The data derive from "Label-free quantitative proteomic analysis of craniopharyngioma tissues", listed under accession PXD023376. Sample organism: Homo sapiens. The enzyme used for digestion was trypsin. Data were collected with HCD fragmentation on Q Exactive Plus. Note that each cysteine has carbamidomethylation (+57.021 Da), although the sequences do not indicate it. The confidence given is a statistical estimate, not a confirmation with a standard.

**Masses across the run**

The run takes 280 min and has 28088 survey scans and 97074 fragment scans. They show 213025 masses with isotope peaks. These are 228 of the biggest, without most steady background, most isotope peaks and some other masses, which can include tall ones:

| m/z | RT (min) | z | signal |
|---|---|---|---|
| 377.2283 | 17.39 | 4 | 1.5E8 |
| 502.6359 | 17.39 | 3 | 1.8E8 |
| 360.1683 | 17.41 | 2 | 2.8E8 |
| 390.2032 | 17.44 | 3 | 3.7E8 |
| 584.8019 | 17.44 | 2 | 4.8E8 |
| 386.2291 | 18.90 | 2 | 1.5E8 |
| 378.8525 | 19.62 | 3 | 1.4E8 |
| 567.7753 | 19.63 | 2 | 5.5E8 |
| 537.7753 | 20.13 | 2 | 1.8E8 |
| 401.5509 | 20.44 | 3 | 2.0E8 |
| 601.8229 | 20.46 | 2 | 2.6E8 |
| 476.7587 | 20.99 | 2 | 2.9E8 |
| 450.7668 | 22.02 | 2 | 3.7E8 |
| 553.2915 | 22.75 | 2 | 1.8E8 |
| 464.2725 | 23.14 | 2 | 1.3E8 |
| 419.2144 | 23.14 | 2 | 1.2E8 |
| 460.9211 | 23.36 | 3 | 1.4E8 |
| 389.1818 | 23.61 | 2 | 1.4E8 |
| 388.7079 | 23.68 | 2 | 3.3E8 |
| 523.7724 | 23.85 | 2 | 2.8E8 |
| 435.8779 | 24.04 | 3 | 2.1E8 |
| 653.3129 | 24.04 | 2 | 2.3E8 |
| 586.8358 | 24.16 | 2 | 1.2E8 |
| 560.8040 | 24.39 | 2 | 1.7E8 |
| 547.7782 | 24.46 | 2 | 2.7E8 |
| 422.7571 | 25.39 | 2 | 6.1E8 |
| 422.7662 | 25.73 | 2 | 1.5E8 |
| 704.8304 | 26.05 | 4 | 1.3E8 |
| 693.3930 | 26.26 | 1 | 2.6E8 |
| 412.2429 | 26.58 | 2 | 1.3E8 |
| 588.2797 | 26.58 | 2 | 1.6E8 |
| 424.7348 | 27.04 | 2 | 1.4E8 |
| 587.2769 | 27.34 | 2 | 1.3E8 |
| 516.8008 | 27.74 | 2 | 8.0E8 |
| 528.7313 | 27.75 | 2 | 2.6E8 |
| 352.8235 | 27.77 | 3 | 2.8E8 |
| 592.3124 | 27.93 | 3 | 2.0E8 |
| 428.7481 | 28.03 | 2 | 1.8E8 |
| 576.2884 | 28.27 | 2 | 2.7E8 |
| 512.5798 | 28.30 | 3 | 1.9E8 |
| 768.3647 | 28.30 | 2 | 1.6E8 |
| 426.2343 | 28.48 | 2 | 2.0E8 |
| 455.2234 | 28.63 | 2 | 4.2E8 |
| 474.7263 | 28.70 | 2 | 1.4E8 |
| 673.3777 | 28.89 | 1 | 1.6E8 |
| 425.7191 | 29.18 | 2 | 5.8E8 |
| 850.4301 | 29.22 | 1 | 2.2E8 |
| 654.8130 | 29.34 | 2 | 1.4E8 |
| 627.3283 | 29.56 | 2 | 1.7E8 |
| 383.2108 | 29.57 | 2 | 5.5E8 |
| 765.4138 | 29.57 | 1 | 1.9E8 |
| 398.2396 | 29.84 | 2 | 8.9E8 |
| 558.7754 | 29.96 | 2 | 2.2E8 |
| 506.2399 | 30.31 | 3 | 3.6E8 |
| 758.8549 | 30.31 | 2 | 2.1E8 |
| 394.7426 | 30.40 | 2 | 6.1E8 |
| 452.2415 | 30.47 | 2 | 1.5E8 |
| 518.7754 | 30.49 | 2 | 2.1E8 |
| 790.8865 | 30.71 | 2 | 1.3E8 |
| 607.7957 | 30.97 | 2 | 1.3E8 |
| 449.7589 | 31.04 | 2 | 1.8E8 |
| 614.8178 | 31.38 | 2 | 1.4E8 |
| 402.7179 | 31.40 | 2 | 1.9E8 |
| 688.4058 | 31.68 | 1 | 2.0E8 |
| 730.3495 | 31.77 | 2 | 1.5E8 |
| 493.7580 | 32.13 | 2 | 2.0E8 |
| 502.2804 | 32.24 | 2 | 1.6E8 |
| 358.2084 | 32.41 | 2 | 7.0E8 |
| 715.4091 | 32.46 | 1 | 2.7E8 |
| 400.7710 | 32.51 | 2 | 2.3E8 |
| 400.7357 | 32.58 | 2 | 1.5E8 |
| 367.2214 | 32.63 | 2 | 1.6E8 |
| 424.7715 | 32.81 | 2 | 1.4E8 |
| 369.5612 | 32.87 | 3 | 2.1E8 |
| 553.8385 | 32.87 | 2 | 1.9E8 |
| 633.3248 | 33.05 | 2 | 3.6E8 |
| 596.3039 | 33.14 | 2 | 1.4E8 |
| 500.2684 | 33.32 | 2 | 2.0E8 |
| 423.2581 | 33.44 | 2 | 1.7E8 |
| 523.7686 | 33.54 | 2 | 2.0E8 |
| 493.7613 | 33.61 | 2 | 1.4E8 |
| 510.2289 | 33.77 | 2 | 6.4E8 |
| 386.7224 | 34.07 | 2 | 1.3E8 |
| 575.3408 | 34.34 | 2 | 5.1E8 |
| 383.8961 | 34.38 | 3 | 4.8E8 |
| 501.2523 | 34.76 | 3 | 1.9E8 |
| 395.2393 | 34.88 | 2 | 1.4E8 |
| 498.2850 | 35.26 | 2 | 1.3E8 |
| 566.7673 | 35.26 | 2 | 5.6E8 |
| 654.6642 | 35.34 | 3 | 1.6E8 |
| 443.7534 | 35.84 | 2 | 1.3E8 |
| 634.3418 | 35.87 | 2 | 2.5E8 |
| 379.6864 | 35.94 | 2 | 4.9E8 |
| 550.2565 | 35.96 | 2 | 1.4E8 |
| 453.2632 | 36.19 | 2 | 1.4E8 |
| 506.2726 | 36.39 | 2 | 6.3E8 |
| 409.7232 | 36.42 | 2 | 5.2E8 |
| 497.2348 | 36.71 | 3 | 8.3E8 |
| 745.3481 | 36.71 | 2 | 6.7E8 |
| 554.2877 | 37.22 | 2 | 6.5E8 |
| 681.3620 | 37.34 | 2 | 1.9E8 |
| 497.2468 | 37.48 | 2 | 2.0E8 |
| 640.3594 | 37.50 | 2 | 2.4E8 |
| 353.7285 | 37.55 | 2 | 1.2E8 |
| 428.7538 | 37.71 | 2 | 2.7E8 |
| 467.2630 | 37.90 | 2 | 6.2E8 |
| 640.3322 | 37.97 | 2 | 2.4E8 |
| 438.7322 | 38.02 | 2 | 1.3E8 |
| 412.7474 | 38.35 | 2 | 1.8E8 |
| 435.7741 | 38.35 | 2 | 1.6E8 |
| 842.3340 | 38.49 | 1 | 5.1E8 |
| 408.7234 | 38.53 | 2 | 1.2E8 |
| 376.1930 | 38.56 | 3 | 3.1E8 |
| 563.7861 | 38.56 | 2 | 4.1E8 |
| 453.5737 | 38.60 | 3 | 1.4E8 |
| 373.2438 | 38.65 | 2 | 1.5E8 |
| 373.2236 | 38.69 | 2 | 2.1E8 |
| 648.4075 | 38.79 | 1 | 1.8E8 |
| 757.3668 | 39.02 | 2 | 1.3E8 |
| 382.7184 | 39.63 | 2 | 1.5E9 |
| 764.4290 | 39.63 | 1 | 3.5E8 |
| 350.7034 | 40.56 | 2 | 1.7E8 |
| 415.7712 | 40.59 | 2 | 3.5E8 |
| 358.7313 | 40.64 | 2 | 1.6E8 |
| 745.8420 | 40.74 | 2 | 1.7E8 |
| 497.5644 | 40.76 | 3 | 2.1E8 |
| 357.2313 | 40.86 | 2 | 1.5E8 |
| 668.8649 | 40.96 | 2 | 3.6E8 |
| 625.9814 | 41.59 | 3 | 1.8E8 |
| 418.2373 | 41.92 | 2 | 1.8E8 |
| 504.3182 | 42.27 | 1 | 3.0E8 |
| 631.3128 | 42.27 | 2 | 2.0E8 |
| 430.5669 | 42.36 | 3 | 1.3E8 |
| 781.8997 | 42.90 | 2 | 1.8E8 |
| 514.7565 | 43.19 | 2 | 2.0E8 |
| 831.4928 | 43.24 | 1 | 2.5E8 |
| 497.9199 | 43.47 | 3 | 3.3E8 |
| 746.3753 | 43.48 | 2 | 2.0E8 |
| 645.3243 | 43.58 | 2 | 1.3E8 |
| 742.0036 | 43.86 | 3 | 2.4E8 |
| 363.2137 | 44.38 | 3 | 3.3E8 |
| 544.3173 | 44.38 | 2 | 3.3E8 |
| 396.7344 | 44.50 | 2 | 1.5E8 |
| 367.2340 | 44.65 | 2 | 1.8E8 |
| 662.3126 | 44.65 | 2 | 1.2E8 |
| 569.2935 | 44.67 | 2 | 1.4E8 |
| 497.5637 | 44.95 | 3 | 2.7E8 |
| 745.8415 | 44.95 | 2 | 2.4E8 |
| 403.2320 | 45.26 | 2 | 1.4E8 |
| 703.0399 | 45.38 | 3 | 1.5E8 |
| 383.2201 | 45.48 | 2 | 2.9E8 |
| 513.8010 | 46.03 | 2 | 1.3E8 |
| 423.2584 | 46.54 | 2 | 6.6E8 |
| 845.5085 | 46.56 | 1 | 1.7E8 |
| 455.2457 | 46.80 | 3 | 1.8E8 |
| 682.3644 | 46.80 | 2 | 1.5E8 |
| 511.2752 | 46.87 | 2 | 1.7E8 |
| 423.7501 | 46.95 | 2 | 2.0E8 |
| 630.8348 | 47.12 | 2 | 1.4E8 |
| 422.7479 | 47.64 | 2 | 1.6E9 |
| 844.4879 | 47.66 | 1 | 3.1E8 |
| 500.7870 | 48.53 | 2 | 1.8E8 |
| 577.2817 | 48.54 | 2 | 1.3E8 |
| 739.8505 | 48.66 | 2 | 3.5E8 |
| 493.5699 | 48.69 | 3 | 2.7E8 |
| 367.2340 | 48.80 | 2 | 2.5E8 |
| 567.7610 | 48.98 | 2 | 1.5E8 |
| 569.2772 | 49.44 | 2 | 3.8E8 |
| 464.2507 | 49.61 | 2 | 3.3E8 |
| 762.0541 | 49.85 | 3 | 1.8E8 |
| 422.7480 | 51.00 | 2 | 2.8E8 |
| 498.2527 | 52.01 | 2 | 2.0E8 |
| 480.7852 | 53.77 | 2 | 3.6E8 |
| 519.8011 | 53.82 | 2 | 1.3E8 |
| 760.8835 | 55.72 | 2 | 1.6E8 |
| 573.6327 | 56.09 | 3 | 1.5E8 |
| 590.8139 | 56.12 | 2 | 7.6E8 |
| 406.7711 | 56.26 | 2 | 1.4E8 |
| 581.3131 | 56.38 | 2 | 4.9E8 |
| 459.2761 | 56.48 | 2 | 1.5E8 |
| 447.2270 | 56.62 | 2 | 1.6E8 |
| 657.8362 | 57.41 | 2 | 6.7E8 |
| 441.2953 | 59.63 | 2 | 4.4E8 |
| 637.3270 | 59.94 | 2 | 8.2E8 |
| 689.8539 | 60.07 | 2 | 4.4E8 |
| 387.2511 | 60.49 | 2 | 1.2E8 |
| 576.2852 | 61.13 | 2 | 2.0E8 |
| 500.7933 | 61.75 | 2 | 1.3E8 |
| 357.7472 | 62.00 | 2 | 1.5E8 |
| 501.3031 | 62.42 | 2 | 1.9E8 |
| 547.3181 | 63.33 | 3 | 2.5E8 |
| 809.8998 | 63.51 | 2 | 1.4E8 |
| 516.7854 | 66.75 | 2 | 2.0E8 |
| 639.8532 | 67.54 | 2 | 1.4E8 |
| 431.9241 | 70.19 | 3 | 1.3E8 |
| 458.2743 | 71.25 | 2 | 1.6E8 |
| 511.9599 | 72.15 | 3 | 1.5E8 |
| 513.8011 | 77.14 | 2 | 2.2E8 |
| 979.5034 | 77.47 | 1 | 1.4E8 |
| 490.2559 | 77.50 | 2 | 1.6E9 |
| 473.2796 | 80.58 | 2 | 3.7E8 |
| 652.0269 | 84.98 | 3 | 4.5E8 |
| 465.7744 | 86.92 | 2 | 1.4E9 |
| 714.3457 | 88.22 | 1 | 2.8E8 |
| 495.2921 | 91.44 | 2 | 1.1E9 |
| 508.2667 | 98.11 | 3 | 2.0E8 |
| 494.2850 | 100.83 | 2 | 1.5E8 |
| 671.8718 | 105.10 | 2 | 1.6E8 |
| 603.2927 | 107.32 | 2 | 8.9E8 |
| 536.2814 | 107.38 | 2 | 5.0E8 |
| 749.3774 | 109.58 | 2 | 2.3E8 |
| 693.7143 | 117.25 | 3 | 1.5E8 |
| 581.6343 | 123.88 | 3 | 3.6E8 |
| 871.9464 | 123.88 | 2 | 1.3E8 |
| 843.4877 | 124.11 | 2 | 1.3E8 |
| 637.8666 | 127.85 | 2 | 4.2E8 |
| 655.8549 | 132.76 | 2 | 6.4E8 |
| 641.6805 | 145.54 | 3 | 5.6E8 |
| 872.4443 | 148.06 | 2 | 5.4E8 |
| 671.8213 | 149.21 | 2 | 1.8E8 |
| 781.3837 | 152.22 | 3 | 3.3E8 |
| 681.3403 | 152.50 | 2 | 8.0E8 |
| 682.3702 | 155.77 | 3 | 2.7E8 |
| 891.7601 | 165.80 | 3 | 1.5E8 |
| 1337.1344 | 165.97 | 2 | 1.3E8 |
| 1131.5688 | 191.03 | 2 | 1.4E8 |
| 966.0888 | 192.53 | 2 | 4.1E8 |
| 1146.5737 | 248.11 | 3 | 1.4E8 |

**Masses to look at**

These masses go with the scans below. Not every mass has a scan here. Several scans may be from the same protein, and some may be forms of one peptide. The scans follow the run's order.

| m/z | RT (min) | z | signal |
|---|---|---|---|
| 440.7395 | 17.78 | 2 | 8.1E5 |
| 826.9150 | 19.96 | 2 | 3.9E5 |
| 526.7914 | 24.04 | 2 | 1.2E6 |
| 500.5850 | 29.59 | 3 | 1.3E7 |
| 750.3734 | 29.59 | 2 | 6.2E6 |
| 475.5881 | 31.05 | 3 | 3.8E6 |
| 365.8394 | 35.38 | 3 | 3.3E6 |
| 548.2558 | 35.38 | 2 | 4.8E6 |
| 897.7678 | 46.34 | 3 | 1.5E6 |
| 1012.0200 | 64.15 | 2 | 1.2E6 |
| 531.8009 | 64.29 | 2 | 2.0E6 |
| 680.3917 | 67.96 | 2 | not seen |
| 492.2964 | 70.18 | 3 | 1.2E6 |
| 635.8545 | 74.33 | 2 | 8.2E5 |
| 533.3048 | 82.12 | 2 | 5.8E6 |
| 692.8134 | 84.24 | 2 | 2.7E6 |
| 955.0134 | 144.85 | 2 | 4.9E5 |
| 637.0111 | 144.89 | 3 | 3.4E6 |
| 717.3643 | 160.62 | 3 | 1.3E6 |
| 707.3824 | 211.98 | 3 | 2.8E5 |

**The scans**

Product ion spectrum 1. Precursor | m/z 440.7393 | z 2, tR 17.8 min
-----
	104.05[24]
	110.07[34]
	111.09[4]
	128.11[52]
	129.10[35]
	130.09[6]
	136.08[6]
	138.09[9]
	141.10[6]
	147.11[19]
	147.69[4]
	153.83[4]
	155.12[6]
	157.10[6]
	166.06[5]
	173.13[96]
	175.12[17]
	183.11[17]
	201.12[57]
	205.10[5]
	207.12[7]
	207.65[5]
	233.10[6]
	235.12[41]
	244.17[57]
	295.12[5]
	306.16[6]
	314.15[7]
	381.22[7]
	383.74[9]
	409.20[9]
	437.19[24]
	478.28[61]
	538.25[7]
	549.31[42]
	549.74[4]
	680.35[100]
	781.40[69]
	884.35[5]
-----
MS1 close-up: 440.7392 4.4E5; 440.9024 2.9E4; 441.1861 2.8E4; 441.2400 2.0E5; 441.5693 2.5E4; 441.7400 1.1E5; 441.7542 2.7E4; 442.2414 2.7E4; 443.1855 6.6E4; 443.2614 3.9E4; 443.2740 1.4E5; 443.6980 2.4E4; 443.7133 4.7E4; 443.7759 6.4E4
Interpreted peaks: M immonium = 104.05, H immonium = 110.07, y(1)-H2O = 129.10, y(1)-NH3 = 130.09, y(1) = 147.11, a(2) = 173.13, b(2)-H2O = 183.11, b(2) = 201.12, internal TM-CO = 205.10, internal PH-CO = 207.12, internal TM = 233.10, internal PH = 235.12, y(2) = 244.17, internal APH = 306.16, b(3)-H2O = 314.15, y(3) = 381.22, internal MAPH = 437.19, y(4) = 478.28, y(5) = 549.31, y(6) = 680.35, y(7) = 781.40
Possible sequences: {"VTMAPHPK": "near certain"}
Protein: Osmosensitive cation channel TMEM63C (TMEM63C, Q9P1W3)

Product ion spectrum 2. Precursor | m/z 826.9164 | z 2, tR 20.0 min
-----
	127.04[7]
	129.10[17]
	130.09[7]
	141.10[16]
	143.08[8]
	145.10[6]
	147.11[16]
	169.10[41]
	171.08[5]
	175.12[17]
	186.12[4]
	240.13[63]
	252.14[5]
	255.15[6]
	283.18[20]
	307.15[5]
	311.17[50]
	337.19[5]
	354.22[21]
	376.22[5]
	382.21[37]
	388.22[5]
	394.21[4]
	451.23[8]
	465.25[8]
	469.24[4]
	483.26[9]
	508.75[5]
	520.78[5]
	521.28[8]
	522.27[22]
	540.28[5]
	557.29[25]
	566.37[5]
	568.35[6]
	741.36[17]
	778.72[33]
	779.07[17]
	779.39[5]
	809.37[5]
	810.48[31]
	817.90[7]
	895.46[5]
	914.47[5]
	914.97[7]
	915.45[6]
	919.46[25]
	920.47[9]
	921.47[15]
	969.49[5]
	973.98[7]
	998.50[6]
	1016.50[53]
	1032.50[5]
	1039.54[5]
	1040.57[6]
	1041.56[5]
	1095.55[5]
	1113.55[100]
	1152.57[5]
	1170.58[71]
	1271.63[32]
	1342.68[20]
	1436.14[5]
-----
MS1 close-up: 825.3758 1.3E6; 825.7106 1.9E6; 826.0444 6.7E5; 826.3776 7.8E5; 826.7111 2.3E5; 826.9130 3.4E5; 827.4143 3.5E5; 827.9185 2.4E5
Interpreted peaks: y(1)-H2O = 129.10, y(1)-NH3 = 130.09, a(2) = 141.10, internal AA = 143.08, y(1) = 147.11, b(2) = 169.10, b(3) = 240.13, internal GPP = 252.14, a(4) = 283.18, b(4) = 311.17, a(5) = 354.22, y(3) = 376.22, b(5) = 382.21, y(9)-H2O++ = 451.23, b(6)-H2O = 465.25, b(6) = 483.26, y(10)++ = 508.75, b(7)-H2O = 522.27, b(7) = 540.28, y(11)++ = 557.29, p-H2O++ = 817.90, y(9) = 919.46, y(10)-H2O = 998.50, y(10) = 1016.50, y(11)-H2O = 1095.55, y(11) = 1113.55, y(12)-H2O = 1152.57, y(12) = 1170.58, y(13) = 1271.63, y(14) = 1342.68
Possible sequences: {"PAAAATGPPPGNTSSTQK": "near certain"}
Protein: Activity-dependent neuroprotector homeobox protein (ADNP, Q9H2P0)

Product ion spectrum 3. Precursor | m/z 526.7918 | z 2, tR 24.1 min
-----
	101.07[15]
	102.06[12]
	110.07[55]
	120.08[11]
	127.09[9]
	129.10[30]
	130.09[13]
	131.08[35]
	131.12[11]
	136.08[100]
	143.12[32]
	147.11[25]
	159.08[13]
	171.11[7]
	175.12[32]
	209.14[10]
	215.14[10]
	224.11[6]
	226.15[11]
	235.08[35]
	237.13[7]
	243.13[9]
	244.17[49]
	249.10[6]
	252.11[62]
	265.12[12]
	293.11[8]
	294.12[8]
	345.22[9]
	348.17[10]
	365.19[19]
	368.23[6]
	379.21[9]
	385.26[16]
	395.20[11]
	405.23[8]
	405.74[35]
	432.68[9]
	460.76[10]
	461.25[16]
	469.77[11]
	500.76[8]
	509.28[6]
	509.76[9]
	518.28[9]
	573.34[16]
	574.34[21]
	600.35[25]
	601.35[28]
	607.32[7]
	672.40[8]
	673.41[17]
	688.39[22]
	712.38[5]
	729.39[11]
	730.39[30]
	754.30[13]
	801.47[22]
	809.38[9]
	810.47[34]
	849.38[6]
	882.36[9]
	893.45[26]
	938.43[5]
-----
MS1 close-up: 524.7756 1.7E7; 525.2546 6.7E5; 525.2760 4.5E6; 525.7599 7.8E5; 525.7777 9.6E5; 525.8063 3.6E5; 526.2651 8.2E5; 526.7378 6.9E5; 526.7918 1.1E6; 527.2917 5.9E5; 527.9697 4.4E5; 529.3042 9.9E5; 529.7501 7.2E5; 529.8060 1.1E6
Interpreted peaks: E immonium = 102.06, H immonium = 110.07, y(1)-H2O = 129.10, y(1)-NH3 = 130.09, y(1) = 147.11, a(2) = 224.11, y(2)-H2O = 226.15, b(2)-NH3 = 235.08, y(2) = 244.17, b(2) = 252.11, y(3) = 345.22, b(3)-NH3 = 348.17, b(3) = 365.19, y(8)-H2O++ = 460.76, b(4)-NH3 = 461.25, y(8)++ = 469.77, p-NH3++ = 518.28, b(5) = 607.32, y(6) = 688.39, y(7) = 801.47
Possible sequences: {"NHLLETTPK": "near certain"}
Protein: Serine/threonine-protein kinase TAO1 (TAOK1, Q7L7X3)

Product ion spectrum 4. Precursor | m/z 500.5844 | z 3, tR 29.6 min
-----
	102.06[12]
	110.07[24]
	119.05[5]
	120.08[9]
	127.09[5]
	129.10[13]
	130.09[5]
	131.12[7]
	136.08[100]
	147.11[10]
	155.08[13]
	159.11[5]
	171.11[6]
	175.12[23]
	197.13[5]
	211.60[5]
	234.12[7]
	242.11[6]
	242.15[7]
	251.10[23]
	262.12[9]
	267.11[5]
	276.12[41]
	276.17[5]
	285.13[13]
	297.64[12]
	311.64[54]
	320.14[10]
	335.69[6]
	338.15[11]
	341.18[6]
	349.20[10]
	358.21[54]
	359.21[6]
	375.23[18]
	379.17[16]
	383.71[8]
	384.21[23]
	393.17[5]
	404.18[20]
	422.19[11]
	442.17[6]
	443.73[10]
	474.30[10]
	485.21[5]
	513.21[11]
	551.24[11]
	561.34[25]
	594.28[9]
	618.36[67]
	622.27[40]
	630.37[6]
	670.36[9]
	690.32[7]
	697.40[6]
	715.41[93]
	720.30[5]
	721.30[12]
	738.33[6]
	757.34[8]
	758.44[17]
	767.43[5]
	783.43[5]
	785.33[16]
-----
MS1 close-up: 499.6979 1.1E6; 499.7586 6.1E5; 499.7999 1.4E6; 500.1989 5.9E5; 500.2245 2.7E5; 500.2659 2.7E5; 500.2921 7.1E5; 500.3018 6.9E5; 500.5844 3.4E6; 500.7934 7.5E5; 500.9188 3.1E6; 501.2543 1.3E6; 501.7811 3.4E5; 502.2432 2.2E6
Interpreted peaks: E immonium = 102.06, H immonium = 110.07, F immonium = 120.08, internal PG-CO = 127.09, Y immonium = 136.08, internal PG = 155.08, y(1) = 175.12, b(3)++ = 211.60, internal PGS = 242.11, internal HE = 267.11, b(4)++ = 276.12, y(2) = 276.17, b(2) = 285.13, b(5)++ = 311.64, internal HEA-H2O = 320.14, internal HEA = 338.15, internal PGSV = 341.18, y(7)-H2O++ = 349.20, y(7)++ = 358.21, y(3) = 375.23, b(6)++ = 393.17, b(3)-H2O = 404.18, b(3) = 422.19, y(4) = 474.30, internal FHEA = 485.21, b(4) = 551.24, y(5) = 561.34, a(5) = 594.28, y(6) = 618.36, b(5) = 622.27, y(7)-H2O = 697.40, y(7) = 715.41, a(6) = 757.34, b(6) = 785.33
Possible sequences: {"HFHEAYPGSVVTR": "near certain"}
Protein: Osmosensitive cation channel TMEM63C (TMEM63C, Q9P1W3)

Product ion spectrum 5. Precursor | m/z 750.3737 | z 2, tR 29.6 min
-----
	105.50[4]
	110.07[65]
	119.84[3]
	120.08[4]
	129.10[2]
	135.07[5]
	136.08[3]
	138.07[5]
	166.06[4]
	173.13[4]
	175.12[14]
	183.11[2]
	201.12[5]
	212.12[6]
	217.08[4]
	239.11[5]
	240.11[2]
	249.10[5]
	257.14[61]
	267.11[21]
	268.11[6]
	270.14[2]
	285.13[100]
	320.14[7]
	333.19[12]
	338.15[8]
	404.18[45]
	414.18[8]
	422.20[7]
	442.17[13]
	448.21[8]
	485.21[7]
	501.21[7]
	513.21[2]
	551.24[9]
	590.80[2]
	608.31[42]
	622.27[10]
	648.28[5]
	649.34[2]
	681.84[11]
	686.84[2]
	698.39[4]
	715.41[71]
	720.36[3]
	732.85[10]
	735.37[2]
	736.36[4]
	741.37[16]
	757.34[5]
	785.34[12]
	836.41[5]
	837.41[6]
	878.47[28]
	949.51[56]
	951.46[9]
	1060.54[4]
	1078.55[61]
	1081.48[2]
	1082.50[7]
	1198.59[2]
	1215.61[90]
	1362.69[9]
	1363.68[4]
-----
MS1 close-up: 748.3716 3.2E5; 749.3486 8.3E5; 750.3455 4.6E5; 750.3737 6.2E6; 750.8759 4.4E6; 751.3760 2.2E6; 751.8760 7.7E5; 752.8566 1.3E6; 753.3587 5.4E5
The same neutral mass as scan 4, in a different charge state and at about the same time. Recurring here: scan 4's b(2), b(3), b(4), b(5), b(6), y(1) and y(7).
Interpreted peaks: H immonium = 110.07, F immonium = 120.08, Y immonium = 136.08, internal VT-CO = 173.13, y(1) = 175.12, internal VT-H2O = 183.11, internal VT = 201.12, internal HE-CO = 239.11, internal HE-H2O = 249.10, a(2) = 257.14, internal HE = 267.11, b(2) = 285.13, internal HEA-H2O = 320.14, internal HEA = 338.15, b(3)-H2O = 404.18, internal FHE = 414.18, b(3) = 422.20, internal FHEA = 485.21, internal HEAY = 501.21, b(4) = 551.24, y(11)++ = 608.31, b(5) = 622.27, y(12)++ = 681.84, y(7)-NH3 = 698.39, y(7) = 715.41, p-H2O++ = 741.37, a(6) = 757.34, b(6) = 785.34, y(8) = 878.47, y(9) = 949.51, y(10)-H2O = 1060.54, y(10) = 1078.55, y(11)-NH3 = 1198.59, y(11) = 1215.61, y(12) = 1362.69
Possible sequences: {"HFHEAYPGSVVTR": "near certain"}
Protein: Osmosensitive cation channel TMEM63C (TMEM63C, Q9P1W3)

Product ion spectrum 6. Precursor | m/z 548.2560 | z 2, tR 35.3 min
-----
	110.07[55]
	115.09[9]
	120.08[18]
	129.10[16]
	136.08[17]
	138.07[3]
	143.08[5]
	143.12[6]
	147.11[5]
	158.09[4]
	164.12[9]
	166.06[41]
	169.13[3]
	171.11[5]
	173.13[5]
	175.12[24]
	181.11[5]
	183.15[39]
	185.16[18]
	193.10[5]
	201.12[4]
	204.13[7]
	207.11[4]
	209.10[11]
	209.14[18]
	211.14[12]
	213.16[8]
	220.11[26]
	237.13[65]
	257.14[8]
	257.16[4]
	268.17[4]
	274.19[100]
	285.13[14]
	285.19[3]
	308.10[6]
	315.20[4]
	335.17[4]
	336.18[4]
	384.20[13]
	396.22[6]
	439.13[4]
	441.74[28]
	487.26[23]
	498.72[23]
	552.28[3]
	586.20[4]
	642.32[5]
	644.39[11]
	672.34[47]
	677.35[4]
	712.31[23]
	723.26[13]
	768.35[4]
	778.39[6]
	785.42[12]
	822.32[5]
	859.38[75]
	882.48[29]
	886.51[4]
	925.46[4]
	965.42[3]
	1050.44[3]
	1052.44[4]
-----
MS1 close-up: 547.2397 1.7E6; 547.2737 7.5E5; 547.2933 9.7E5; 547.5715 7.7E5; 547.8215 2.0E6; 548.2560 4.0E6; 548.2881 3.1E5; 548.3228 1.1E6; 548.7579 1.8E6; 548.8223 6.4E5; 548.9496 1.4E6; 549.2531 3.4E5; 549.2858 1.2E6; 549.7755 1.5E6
Interpreted peaks: H immonium = 110.07, F immonium = 120.08, Y immonium = 136.08, y(1)-NH3 = 158.09, y(1) = 175.12, a(2) = 209.14, b(2) = 237.13, internal HF-CO = 257.14, y(2)-NH3 = 257.16, y(2) = 274.19, internal HF = 285.13, internal FC = 308.10, b(3) = 384.20, internal CYD = 439.13, y(7)++ = 498.72, y(4) = 552.28, internal FCYD = 586.20, y(5) = 712.31, b(6) = 822.32, y(6) = 859.38
Possible sequences: {"VHFCYDVR": "near certain"}
Protein: Osmosensitive cation channel TMEM63C (TMEM63C, Q9P1W3)

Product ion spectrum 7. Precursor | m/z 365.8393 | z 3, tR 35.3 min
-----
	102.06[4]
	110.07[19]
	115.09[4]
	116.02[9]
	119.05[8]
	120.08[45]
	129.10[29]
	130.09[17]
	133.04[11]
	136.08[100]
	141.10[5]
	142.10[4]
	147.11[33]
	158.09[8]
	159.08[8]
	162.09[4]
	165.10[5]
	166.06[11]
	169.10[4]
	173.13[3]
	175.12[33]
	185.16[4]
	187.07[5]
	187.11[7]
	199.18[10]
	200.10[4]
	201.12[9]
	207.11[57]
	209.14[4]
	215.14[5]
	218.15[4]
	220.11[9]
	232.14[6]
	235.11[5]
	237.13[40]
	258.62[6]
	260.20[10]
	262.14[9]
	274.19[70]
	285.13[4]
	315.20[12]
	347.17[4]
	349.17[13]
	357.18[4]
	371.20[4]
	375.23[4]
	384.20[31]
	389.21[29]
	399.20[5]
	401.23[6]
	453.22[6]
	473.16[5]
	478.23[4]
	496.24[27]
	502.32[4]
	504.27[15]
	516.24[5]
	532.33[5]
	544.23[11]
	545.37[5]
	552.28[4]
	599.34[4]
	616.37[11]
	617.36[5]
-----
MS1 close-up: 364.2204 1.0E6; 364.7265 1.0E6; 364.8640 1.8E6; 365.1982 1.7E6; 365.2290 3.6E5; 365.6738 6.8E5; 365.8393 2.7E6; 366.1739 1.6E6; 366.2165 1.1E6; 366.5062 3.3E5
Same neutral mass as scan 6, in a different charge state and at about the same time. The peaks in common include that scan's b(2), b(3), y(1), y(2) and y(4).
Interpreted peaks: H immonium = 110.07, F immonium = 120.08, C(cam) immonium = 133.04, Y immonium = 136.08, y(1)-NH3 = 158.09, y(1) = 175.12, a(2) = 209.14, b(2) = 237.13, y(2) = 274.19, internal HF = 285.13, y(3)-H2O = 371.20, b(3) = 384.20, y(3) = 389.21, a(4) = 516.24, b(4) = 544.23, y(4) = 552.28
Possible sequences: {"VHFCYDVR": "near certain"}
Protein: Osmosensitive cation channel TMEM63C (TMEM63C, Q9P1W3)

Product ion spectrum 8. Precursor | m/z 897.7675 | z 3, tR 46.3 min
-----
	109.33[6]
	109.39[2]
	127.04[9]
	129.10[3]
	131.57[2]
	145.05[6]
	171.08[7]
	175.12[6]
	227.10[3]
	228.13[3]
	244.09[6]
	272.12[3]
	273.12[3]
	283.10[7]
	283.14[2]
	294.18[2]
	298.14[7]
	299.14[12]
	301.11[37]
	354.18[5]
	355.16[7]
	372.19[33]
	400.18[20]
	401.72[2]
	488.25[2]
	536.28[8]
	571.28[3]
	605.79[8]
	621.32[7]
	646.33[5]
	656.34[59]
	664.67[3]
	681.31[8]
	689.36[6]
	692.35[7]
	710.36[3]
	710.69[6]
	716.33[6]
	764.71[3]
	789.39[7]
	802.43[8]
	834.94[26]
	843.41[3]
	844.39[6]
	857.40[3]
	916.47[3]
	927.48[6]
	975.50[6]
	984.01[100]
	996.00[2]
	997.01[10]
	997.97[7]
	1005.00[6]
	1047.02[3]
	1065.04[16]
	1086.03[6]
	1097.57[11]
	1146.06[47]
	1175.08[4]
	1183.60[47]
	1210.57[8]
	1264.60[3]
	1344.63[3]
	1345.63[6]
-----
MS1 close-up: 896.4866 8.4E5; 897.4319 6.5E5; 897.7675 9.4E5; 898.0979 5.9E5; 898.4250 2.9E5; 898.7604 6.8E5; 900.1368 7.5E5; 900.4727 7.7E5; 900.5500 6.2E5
Interpreted peaks: nothing assigned
Possible sequences: none found

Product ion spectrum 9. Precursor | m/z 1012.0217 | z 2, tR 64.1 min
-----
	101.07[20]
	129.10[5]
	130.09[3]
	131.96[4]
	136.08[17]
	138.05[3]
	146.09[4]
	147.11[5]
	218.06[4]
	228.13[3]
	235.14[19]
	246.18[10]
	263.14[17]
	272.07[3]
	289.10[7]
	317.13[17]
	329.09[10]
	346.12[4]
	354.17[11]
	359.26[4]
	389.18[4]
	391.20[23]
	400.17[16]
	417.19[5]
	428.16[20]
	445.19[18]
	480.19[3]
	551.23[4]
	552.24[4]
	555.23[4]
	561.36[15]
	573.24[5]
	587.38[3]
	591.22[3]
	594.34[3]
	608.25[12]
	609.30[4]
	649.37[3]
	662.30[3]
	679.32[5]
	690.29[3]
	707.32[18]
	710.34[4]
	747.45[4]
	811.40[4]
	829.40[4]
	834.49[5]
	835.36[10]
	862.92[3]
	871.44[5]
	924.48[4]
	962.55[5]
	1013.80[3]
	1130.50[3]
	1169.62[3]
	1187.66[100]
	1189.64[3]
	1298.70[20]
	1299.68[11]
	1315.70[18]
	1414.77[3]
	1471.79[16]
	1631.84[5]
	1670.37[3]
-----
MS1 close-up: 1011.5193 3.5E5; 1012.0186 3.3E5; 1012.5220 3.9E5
Interpreted peaks: Q immonium = 101.07, y(1)-H2O = 129.10, y(1)-NH3 = 130.09, Y immonium = 136.08, y(1) = 147.11, internal CG = 218.06, internal VQ = 228.13, a(2) = 235.14, y(2) = 246.18, b(2) = 263.14, internal QC = 289.10, internal CGV = 317.13, internal QCG = 346.12, internal QPQ = 354.17, y(3) = 359.26, b(3) = 391.20, internal VQCG = 445.19, b(4) = 551.23, y(5) = 561.36, b(5)-NH3 = 591.22, y(11)++ = 594.34, b(5) = 608.25, a(6) = 679.32, b(6)-NH3 = 690.29, b(6) = 707.32, y(7) = 747.45, y(8) = 834.49, b(7) = 835.36, y(16)-H2O++ = 871.44, y(9) = 962.55, y(11) = 1187.66, y(12)-NH3 = 1298.70, y(13) = 1414.77, y(14) = 1471.79, y(15) = 1631.84
Possible sequences: {"YVQCGVQPQQSSVTTIVK via the M+1 peak": "near certain"}
Protein: Osmosensitive cation channel TMEM63C (TMEM63C, Q9P1W3)

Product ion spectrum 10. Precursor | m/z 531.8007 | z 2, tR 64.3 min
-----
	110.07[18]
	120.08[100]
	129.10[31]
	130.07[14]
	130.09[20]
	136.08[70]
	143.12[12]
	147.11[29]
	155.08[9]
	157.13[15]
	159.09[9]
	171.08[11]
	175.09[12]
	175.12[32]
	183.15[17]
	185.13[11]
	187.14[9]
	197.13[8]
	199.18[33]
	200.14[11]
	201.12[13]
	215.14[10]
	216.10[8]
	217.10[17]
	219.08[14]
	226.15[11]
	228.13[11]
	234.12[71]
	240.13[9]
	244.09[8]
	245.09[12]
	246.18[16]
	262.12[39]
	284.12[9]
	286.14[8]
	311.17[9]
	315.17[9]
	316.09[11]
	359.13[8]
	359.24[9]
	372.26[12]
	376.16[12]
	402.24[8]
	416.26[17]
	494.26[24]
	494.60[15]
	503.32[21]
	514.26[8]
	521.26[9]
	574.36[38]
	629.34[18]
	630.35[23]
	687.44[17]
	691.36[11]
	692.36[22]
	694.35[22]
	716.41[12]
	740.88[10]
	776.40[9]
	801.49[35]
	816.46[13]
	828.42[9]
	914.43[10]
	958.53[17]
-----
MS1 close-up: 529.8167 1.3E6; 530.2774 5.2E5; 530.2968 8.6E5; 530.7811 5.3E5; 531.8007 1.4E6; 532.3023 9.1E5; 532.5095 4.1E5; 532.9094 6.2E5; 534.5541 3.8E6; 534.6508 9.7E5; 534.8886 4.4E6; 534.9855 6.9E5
Interpreted peaks: F immonium = 120.08, y(1)-H2O = 129.10, y(1)-NH3 = 130.09, y(1) = 147.11, a(2) = 234.12, b(2)-NH3 = 245.09, y(2) = 246.18, b(2) = 262.12, b(3)-NH3 = 359.13, b(3) = 376.16, y(5) = 503.32, y(6) = 574.36, y(7) = 687.44, y(8) = 801.49
Possible sequences: {"NFNIAGTVVK": "near certain"}
Protein: ADAMTS-like protein 2 (ADAMTSL2, Q86TH1)

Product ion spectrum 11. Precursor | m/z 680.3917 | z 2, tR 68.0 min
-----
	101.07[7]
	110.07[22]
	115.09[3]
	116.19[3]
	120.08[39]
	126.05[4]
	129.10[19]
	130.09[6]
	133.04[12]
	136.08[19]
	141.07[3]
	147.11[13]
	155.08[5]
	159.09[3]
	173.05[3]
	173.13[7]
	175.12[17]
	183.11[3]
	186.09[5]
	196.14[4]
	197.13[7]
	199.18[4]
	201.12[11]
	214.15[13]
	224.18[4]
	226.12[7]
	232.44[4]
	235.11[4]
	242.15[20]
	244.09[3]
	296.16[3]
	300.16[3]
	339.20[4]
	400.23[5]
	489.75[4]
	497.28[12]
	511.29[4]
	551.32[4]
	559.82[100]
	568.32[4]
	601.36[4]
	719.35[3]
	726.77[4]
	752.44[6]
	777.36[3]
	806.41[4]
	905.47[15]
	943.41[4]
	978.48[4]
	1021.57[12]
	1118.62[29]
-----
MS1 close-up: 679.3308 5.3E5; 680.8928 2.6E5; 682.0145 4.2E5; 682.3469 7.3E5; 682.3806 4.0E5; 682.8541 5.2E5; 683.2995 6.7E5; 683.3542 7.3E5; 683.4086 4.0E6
Interpreted peaks: a(1) = 101.07, internal PG = 155.08, y(1) = 175.12, a(2) = 214.15, internal APG = 226.12, b(2) = 242.15, internal PPT = 296.16, b(3) = 339.20, y(4) = 400.23, y(5) = 497.28, y(11)++ = 511.29, internal PPTAAL = 551.32, y(12)++ = 559.82, y(6) = 568.32, y(8) = 752.44, y(11) = 1021.57, y(12) = 1118.62
Possible sequences: {"QLPPTAALAPGAPR": "near certain"}
Protein: Constitutive coactivator of PPAR-gamma-like protein 2 (FAM120C, Q9NX05)

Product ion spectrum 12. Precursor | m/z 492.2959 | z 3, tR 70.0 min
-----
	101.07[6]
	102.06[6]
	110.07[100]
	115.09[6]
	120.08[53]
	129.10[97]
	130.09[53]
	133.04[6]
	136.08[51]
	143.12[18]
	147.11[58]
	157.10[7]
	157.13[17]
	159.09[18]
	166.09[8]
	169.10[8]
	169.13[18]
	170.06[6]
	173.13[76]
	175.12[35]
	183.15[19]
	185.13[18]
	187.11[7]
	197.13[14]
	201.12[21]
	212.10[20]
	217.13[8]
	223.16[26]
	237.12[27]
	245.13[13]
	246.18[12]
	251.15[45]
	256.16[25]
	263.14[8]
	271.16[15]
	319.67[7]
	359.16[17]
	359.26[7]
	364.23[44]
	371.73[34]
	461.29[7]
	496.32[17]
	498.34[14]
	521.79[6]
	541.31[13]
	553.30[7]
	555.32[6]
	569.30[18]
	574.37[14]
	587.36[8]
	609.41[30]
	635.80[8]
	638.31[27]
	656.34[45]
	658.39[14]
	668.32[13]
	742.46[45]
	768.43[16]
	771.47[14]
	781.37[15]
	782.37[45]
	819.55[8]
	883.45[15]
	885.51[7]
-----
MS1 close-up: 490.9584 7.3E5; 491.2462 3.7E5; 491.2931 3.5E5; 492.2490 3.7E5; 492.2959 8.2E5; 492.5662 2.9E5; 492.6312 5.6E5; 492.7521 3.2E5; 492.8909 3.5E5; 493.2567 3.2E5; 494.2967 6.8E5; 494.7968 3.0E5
Interpreted peaks: H immonium = 110.07, y(1)-H2O = 129.10, y(1)-NH3 = 130.09, y(1) = 147.11, y(2) = 246.18, b(6)-H2O++ = 319.67, b(3) = 359.16, y(3) = 359.26, internal ILH = 364.23, internal PILH = 461.29, y(4) = 496.32, a(5) = 541.31, b(5) = 569.30, internal PILHI = 574.37, y(5) = 609.41, b(6)-H2O = 638.31, b(6) = 656.34, y(7) = 819.55
Possible sequences: {"DSRPLSPILHIVK": "near certain"}
Protein: Protein transport protein Sec24B (SEC24B, O95487)

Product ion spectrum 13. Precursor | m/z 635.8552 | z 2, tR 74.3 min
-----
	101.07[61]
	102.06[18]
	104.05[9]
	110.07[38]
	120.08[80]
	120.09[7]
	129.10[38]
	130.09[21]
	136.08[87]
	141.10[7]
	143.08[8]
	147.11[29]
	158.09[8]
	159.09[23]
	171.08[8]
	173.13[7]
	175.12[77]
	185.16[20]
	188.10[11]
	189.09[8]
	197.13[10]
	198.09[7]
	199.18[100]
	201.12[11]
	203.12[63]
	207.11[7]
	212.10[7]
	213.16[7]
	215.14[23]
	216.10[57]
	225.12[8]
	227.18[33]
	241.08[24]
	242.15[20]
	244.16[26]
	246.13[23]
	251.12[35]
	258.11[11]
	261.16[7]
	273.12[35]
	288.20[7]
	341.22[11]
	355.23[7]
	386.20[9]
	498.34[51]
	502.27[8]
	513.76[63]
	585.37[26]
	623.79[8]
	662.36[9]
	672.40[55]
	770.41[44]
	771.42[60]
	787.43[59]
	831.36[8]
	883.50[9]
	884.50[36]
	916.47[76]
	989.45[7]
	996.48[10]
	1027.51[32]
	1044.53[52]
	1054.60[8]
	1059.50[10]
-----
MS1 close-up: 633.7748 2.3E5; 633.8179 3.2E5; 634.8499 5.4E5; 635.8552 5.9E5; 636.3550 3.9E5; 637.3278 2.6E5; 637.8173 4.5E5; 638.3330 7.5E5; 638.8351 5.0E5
Interpreted peaks: Q immonium = 101.07, E immonium = 102.06, y(1)-NH3 = 158.09, y(1) = 175.12, a(2) = 199.18, b(2) = 227.18, y(2) = 288.20, b(3) = 355.23, y(4) = 498.34, y(9)-H2O++ = 513.76, y(5) = 585.37, y(6) = 672.40, y(7)-NH3 = 770.41, y(7) = 787.43, y(8) = 916.47, y(9)-NH3 = 1027.51, y(9) = 1044.53
Possible sequences: {"LLQEDSSPLLR": "near certain"}
Protein: Probable ATP-dependent RNA helicase DDX41 (DDX41, Q9UJV9)

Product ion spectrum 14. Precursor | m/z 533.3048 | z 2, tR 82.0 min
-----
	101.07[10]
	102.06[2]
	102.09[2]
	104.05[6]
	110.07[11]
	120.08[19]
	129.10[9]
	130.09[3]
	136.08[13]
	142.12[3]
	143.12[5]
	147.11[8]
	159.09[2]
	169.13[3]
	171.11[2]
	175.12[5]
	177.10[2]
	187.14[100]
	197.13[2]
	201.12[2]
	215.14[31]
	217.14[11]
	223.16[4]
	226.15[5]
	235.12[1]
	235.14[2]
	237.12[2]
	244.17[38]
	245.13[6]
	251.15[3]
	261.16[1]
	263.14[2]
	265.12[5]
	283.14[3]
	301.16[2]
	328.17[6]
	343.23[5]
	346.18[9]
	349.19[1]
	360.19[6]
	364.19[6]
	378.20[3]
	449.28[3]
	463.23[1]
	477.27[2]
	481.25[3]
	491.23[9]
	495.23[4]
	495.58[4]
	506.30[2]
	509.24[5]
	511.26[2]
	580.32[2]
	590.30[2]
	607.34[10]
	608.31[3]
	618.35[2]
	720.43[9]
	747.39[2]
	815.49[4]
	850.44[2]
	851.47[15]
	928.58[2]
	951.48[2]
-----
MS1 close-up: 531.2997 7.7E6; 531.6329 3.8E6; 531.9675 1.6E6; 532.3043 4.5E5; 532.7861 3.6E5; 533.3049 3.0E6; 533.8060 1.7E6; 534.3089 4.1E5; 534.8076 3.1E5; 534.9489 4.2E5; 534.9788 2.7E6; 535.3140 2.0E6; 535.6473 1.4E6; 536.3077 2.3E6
Interpreted peaks: M immonium = 104.05, y(1)-H2O = 129.10, y(1)-NH3 = 130.09, Y immonium = 136.08, y(1) = 147.11, a(2) = 187.14, b(2)-H2O = 197.13, b(2) = 215.14, internal LM-CO = 217.14, y(2)-H2O = 226.15, internal YV-CO = 235.14, internal TY-CO = 237.12, y(2) = 244.17, internal LM = 245.13, internal YV = 263.14, internal TY = 265.12, b(3)-H2O = 328.17, y(3) = 343.23, b(3) = 346.18, internal YVP = 360.19, internal TYV = 364.19, internal ITY = 378.20, internal ITYV = 477.27, y(4) = 506.30, internal MITY = 509.24, y(5) = 607.34, y(6) = 720.43, y(7) = 851.47
Possible sequences: {"TLMITYVPK": "near certain"}
Protein: Osmosensitive cation channel TMEM63C (TMEM63C, Q9P1W3)

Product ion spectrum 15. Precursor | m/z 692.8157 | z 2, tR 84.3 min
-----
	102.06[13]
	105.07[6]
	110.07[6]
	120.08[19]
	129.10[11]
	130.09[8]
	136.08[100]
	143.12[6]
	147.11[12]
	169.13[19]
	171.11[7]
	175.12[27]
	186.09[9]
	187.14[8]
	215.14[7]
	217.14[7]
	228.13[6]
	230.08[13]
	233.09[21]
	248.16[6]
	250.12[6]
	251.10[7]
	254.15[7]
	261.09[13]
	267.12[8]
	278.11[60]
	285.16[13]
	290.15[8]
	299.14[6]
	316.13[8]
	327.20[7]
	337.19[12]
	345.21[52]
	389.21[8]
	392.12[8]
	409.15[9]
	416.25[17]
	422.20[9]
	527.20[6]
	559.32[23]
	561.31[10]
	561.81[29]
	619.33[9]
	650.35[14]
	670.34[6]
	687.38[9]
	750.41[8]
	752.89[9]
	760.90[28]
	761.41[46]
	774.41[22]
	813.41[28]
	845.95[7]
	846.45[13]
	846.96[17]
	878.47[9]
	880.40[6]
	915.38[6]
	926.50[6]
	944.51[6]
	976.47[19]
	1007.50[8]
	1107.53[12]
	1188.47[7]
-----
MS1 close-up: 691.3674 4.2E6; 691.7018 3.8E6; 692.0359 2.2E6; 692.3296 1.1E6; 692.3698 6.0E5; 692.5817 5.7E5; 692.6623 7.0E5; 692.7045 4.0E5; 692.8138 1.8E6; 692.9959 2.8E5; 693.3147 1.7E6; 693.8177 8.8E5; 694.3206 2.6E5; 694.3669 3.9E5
Interpreted peaks: F immonium = 120.08, y(1)-H2O = 129.10, y(1)-NH3 = 130.09, Y immonium = 136.08, y(1) = 147.11, internal YS-H2O = 233.09, y(2) = 248.16, a(2) = 250.12, internal YS = 251.10, b(2)-NH3 = 261.09, b(2) = 278.11, y(3)-H2O = 327.20, y(3) = 345.21, b(3)-NH3 = 392.12, b(3) = 409.15, y(4) = 416.25, y(6) = 650.35, y(7) = 813.41, y(8) = 976.47
Possible sequences: {"YNMYYSFAPTK": "near certain"}
Protein: Osmosensitive cation channel TMEM63C (TMEM63C, Q9P1W3)

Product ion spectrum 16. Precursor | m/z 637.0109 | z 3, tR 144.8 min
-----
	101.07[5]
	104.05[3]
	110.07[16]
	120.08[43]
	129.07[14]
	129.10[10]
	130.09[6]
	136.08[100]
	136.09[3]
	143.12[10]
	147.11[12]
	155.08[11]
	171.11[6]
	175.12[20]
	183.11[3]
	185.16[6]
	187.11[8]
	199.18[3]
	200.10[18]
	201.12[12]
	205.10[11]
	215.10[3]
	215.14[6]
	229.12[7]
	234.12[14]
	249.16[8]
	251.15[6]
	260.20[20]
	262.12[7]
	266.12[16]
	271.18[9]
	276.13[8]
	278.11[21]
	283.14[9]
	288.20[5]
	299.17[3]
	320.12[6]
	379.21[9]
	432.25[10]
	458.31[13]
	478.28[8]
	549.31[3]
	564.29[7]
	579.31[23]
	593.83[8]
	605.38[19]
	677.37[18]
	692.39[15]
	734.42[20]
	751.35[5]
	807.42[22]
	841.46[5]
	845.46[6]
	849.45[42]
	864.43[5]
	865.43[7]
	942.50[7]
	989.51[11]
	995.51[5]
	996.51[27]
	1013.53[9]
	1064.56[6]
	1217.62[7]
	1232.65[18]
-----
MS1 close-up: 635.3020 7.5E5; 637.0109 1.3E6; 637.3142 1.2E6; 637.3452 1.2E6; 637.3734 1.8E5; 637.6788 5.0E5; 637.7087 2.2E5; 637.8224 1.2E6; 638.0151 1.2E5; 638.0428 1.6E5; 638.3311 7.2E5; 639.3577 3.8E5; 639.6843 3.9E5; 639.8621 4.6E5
Interpreted peaks: a(2) = 101.07, H immonium = 110.07, F immonium = 120.08, b(2) = 129.07, y(1)-H2O = 129.10, y(1)-NH3 = 130.09, y(1) = 147.11, b(3) = 200.10, y(2) = 260.20, internal GAH = 266.12, a(4) = 271.18, b(4) = 299.17, internal FGD = 320.12, internal GAHL = 379.21, y(4) = 432.25, b(7) = 564.29, y(5) = 579.31, b(8) = 677.37, y(6) = 692.39, y(7) = 807.42, b(10) = 845.46, b(12) = 989.51, y(10) = 1064.56, b(14) = 1217.62, y(12) = 1232.65
Possible sequences: {"AGAVGAHLPASGLDIFGDLK": "near certain"}
Protein: Signal peptidase complex catalytic subunit SEC11C (SEC11C, Q9BY50)
Apparently also in the isolation window: GGYFDEFGIIR/2 at m/z 637.31, with y(1) = 175.12, b(3) = 278.11, y(2) = 288.20, y(4) = 458.31, y(5) = 605.38, y(6) = 734.42, y(7) = 849.45, y(8) = 996.51

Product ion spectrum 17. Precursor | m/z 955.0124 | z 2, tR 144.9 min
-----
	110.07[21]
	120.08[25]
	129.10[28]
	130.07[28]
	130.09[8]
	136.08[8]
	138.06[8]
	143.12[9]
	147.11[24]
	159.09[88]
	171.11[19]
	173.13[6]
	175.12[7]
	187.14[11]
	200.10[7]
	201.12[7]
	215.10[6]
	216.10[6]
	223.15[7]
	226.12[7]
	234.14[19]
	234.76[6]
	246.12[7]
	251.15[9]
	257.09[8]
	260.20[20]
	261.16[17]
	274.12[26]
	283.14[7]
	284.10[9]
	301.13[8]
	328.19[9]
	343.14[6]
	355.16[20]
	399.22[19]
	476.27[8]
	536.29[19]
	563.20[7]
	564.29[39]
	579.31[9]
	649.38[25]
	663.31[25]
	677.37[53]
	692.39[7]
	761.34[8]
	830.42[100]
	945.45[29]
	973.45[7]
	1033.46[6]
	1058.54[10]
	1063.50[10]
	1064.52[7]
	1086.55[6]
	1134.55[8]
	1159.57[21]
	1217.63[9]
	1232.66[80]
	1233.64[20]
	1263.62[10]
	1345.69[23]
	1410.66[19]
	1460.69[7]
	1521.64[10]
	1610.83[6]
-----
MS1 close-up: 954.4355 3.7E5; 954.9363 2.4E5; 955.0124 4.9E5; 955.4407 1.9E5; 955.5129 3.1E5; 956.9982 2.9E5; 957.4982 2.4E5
Same neutral mass as scan 16, in a different charge state and at about the same time. Recurring here: scan 16's b(7), b(8), b(14), y(1), y(2), y(5), y(6) and y(12).
Interpreted peaks: H immonium = 110.07, F immonium = 120.08, y(1)-H2O = 129.10, y(1)-NH3 = 130.09, y(1) = 147.11, b(3) = 200.10, internal ASG = 216.10, y(2) = 260.20, internal GLDI = 399.22, a(7) = 536.29, b(7) = 564.29, y(5) = 579.31, a(8) = 649.38, b(8) = 677.37, y(6) = 692.39, b(14) = 1217.63, y(12) = 1232.66, y(16) = 1610.83
Possible sequences: {"AGAVGAHLPASGLDIFGDLK": "very likely"}
Protein: Signal peptidase complex catalytic subunit SEC11C (SEC11C, Q9BY50)

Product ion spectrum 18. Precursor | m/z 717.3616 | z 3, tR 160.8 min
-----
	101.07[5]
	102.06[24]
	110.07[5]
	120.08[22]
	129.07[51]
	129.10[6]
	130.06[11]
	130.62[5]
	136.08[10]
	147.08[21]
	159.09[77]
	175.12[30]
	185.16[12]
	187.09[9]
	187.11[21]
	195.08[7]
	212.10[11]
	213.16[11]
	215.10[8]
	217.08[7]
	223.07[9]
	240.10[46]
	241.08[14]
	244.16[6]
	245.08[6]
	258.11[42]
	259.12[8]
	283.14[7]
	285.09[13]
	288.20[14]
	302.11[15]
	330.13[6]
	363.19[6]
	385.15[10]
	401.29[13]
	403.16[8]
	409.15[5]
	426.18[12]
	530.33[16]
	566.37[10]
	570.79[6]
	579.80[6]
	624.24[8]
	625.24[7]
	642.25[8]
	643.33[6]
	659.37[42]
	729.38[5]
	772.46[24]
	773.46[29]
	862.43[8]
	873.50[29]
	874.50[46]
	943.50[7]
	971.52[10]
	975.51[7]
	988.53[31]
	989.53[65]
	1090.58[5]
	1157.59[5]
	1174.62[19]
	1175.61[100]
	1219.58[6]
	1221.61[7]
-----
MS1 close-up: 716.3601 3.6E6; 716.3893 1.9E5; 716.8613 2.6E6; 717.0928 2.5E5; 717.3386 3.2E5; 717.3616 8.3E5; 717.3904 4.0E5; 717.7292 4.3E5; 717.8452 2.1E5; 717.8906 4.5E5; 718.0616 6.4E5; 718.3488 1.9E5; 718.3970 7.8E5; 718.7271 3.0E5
Interpreted peaks: a(1) = 101.07, E immonium = 102.06, W immonium = 159.09, y(1) = 175.12, b(2)-H2O = 240.10, b(2)-NH3 = 241.08, b(2) = 258.11, y(2) = 288.20, y(3) = 401.29, y(4) = 530.33, y(7) = 975.51
Possible sequences: {"QEVEIRGCSLWCVELIR via the M+3 peak": "likely"}
Protein: Queuosine 5'-phosphate N-glycosylase/hydrolase (QNG1, Q5T6V5), if the peptide is right

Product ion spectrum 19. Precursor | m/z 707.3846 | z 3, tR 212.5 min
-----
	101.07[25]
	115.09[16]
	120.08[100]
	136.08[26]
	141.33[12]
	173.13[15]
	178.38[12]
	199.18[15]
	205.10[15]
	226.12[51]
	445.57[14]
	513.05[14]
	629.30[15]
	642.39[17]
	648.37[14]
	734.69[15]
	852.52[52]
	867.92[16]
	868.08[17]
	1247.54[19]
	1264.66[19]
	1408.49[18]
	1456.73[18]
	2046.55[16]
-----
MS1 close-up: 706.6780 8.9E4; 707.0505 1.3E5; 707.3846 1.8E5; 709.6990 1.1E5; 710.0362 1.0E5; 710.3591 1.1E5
Interpreted peaks: b(5) = 629.30, y(6) = 648.37
Possible sequences: {"EEEKILESVAEGRALMSVK via the M+2 peak": "toss-up"}
Protein: Probable ATP-dependent RNA helicase DDX41 (DDX41, Q9UJV9), if the peptide is right

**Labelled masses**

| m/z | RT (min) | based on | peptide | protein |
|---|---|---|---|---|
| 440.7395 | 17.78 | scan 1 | VTMAPHPK | TMEM63C |
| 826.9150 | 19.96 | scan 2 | PAAAATGPPPGNTSSTQK | ADNP |
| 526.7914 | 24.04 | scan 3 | NHLLETTPK | TAOK1 |
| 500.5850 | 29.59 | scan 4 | HFHEAYPGSVVTR | TMEM63C |
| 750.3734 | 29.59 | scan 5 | HFHEAYPGSVVTR | TMEM63C |
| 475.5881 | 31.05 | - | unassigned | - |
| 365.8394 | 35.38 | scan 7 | VHFCYDVR | TMEM63C |
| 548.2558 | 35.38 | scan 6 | VHFCYDVR | TMEM63C |
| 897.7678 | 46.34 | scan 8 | unassigned | - |
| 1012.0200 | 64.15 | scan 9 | YVQCGVQPQQSSVTTIVK via the M+1 peak | TMEM63C |
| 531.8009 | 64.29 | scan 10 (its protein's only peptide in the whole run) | NFNIAGTVVK | ADAMTSL2 (rests on one peptide) |
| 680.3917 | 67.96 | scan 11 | QLPPTAALAPGAPR | FAM120C |
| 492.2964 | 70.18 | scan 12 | DSRPLSPILHIVK | SEC24B |
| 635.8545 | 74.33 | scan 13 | LLQEDSSPLLR | DDX41 |
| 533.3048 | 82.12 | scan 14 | TLMITYVPK | TMEM63C |
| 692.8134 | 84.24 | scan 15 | YNMYYSFAPTK | TMEM63C |
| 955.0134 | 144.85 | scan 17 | AGAVGAHLPASGLDIFGDLK | SEC11C |
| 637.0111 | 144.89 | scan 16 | AGAVGAHLPASGLDIFGDLK | SEC11C |
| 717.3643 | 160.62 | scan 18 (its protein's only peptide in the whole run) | QEVEIRGCSLWCVELIR via the M+3 peak (uncertain) | QNG1, if the peptide is right (rests on one peptide) |
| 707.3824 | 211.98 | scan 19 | EEEKILESVAEGRALMSVK via the M+2 peak (uncertain) | DDX41, if the peptide is right |

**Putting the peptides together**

- Scans 1, 4, 5, 6, 7, 9, 14 and 15: 6 peptides of Osmosensitive cation channel TMEM63C (TMEM63C, Q9P1W3). These scans cover residues 221-229, 240-260, 362-379, 385-392 and 637-647 of its 806 residues.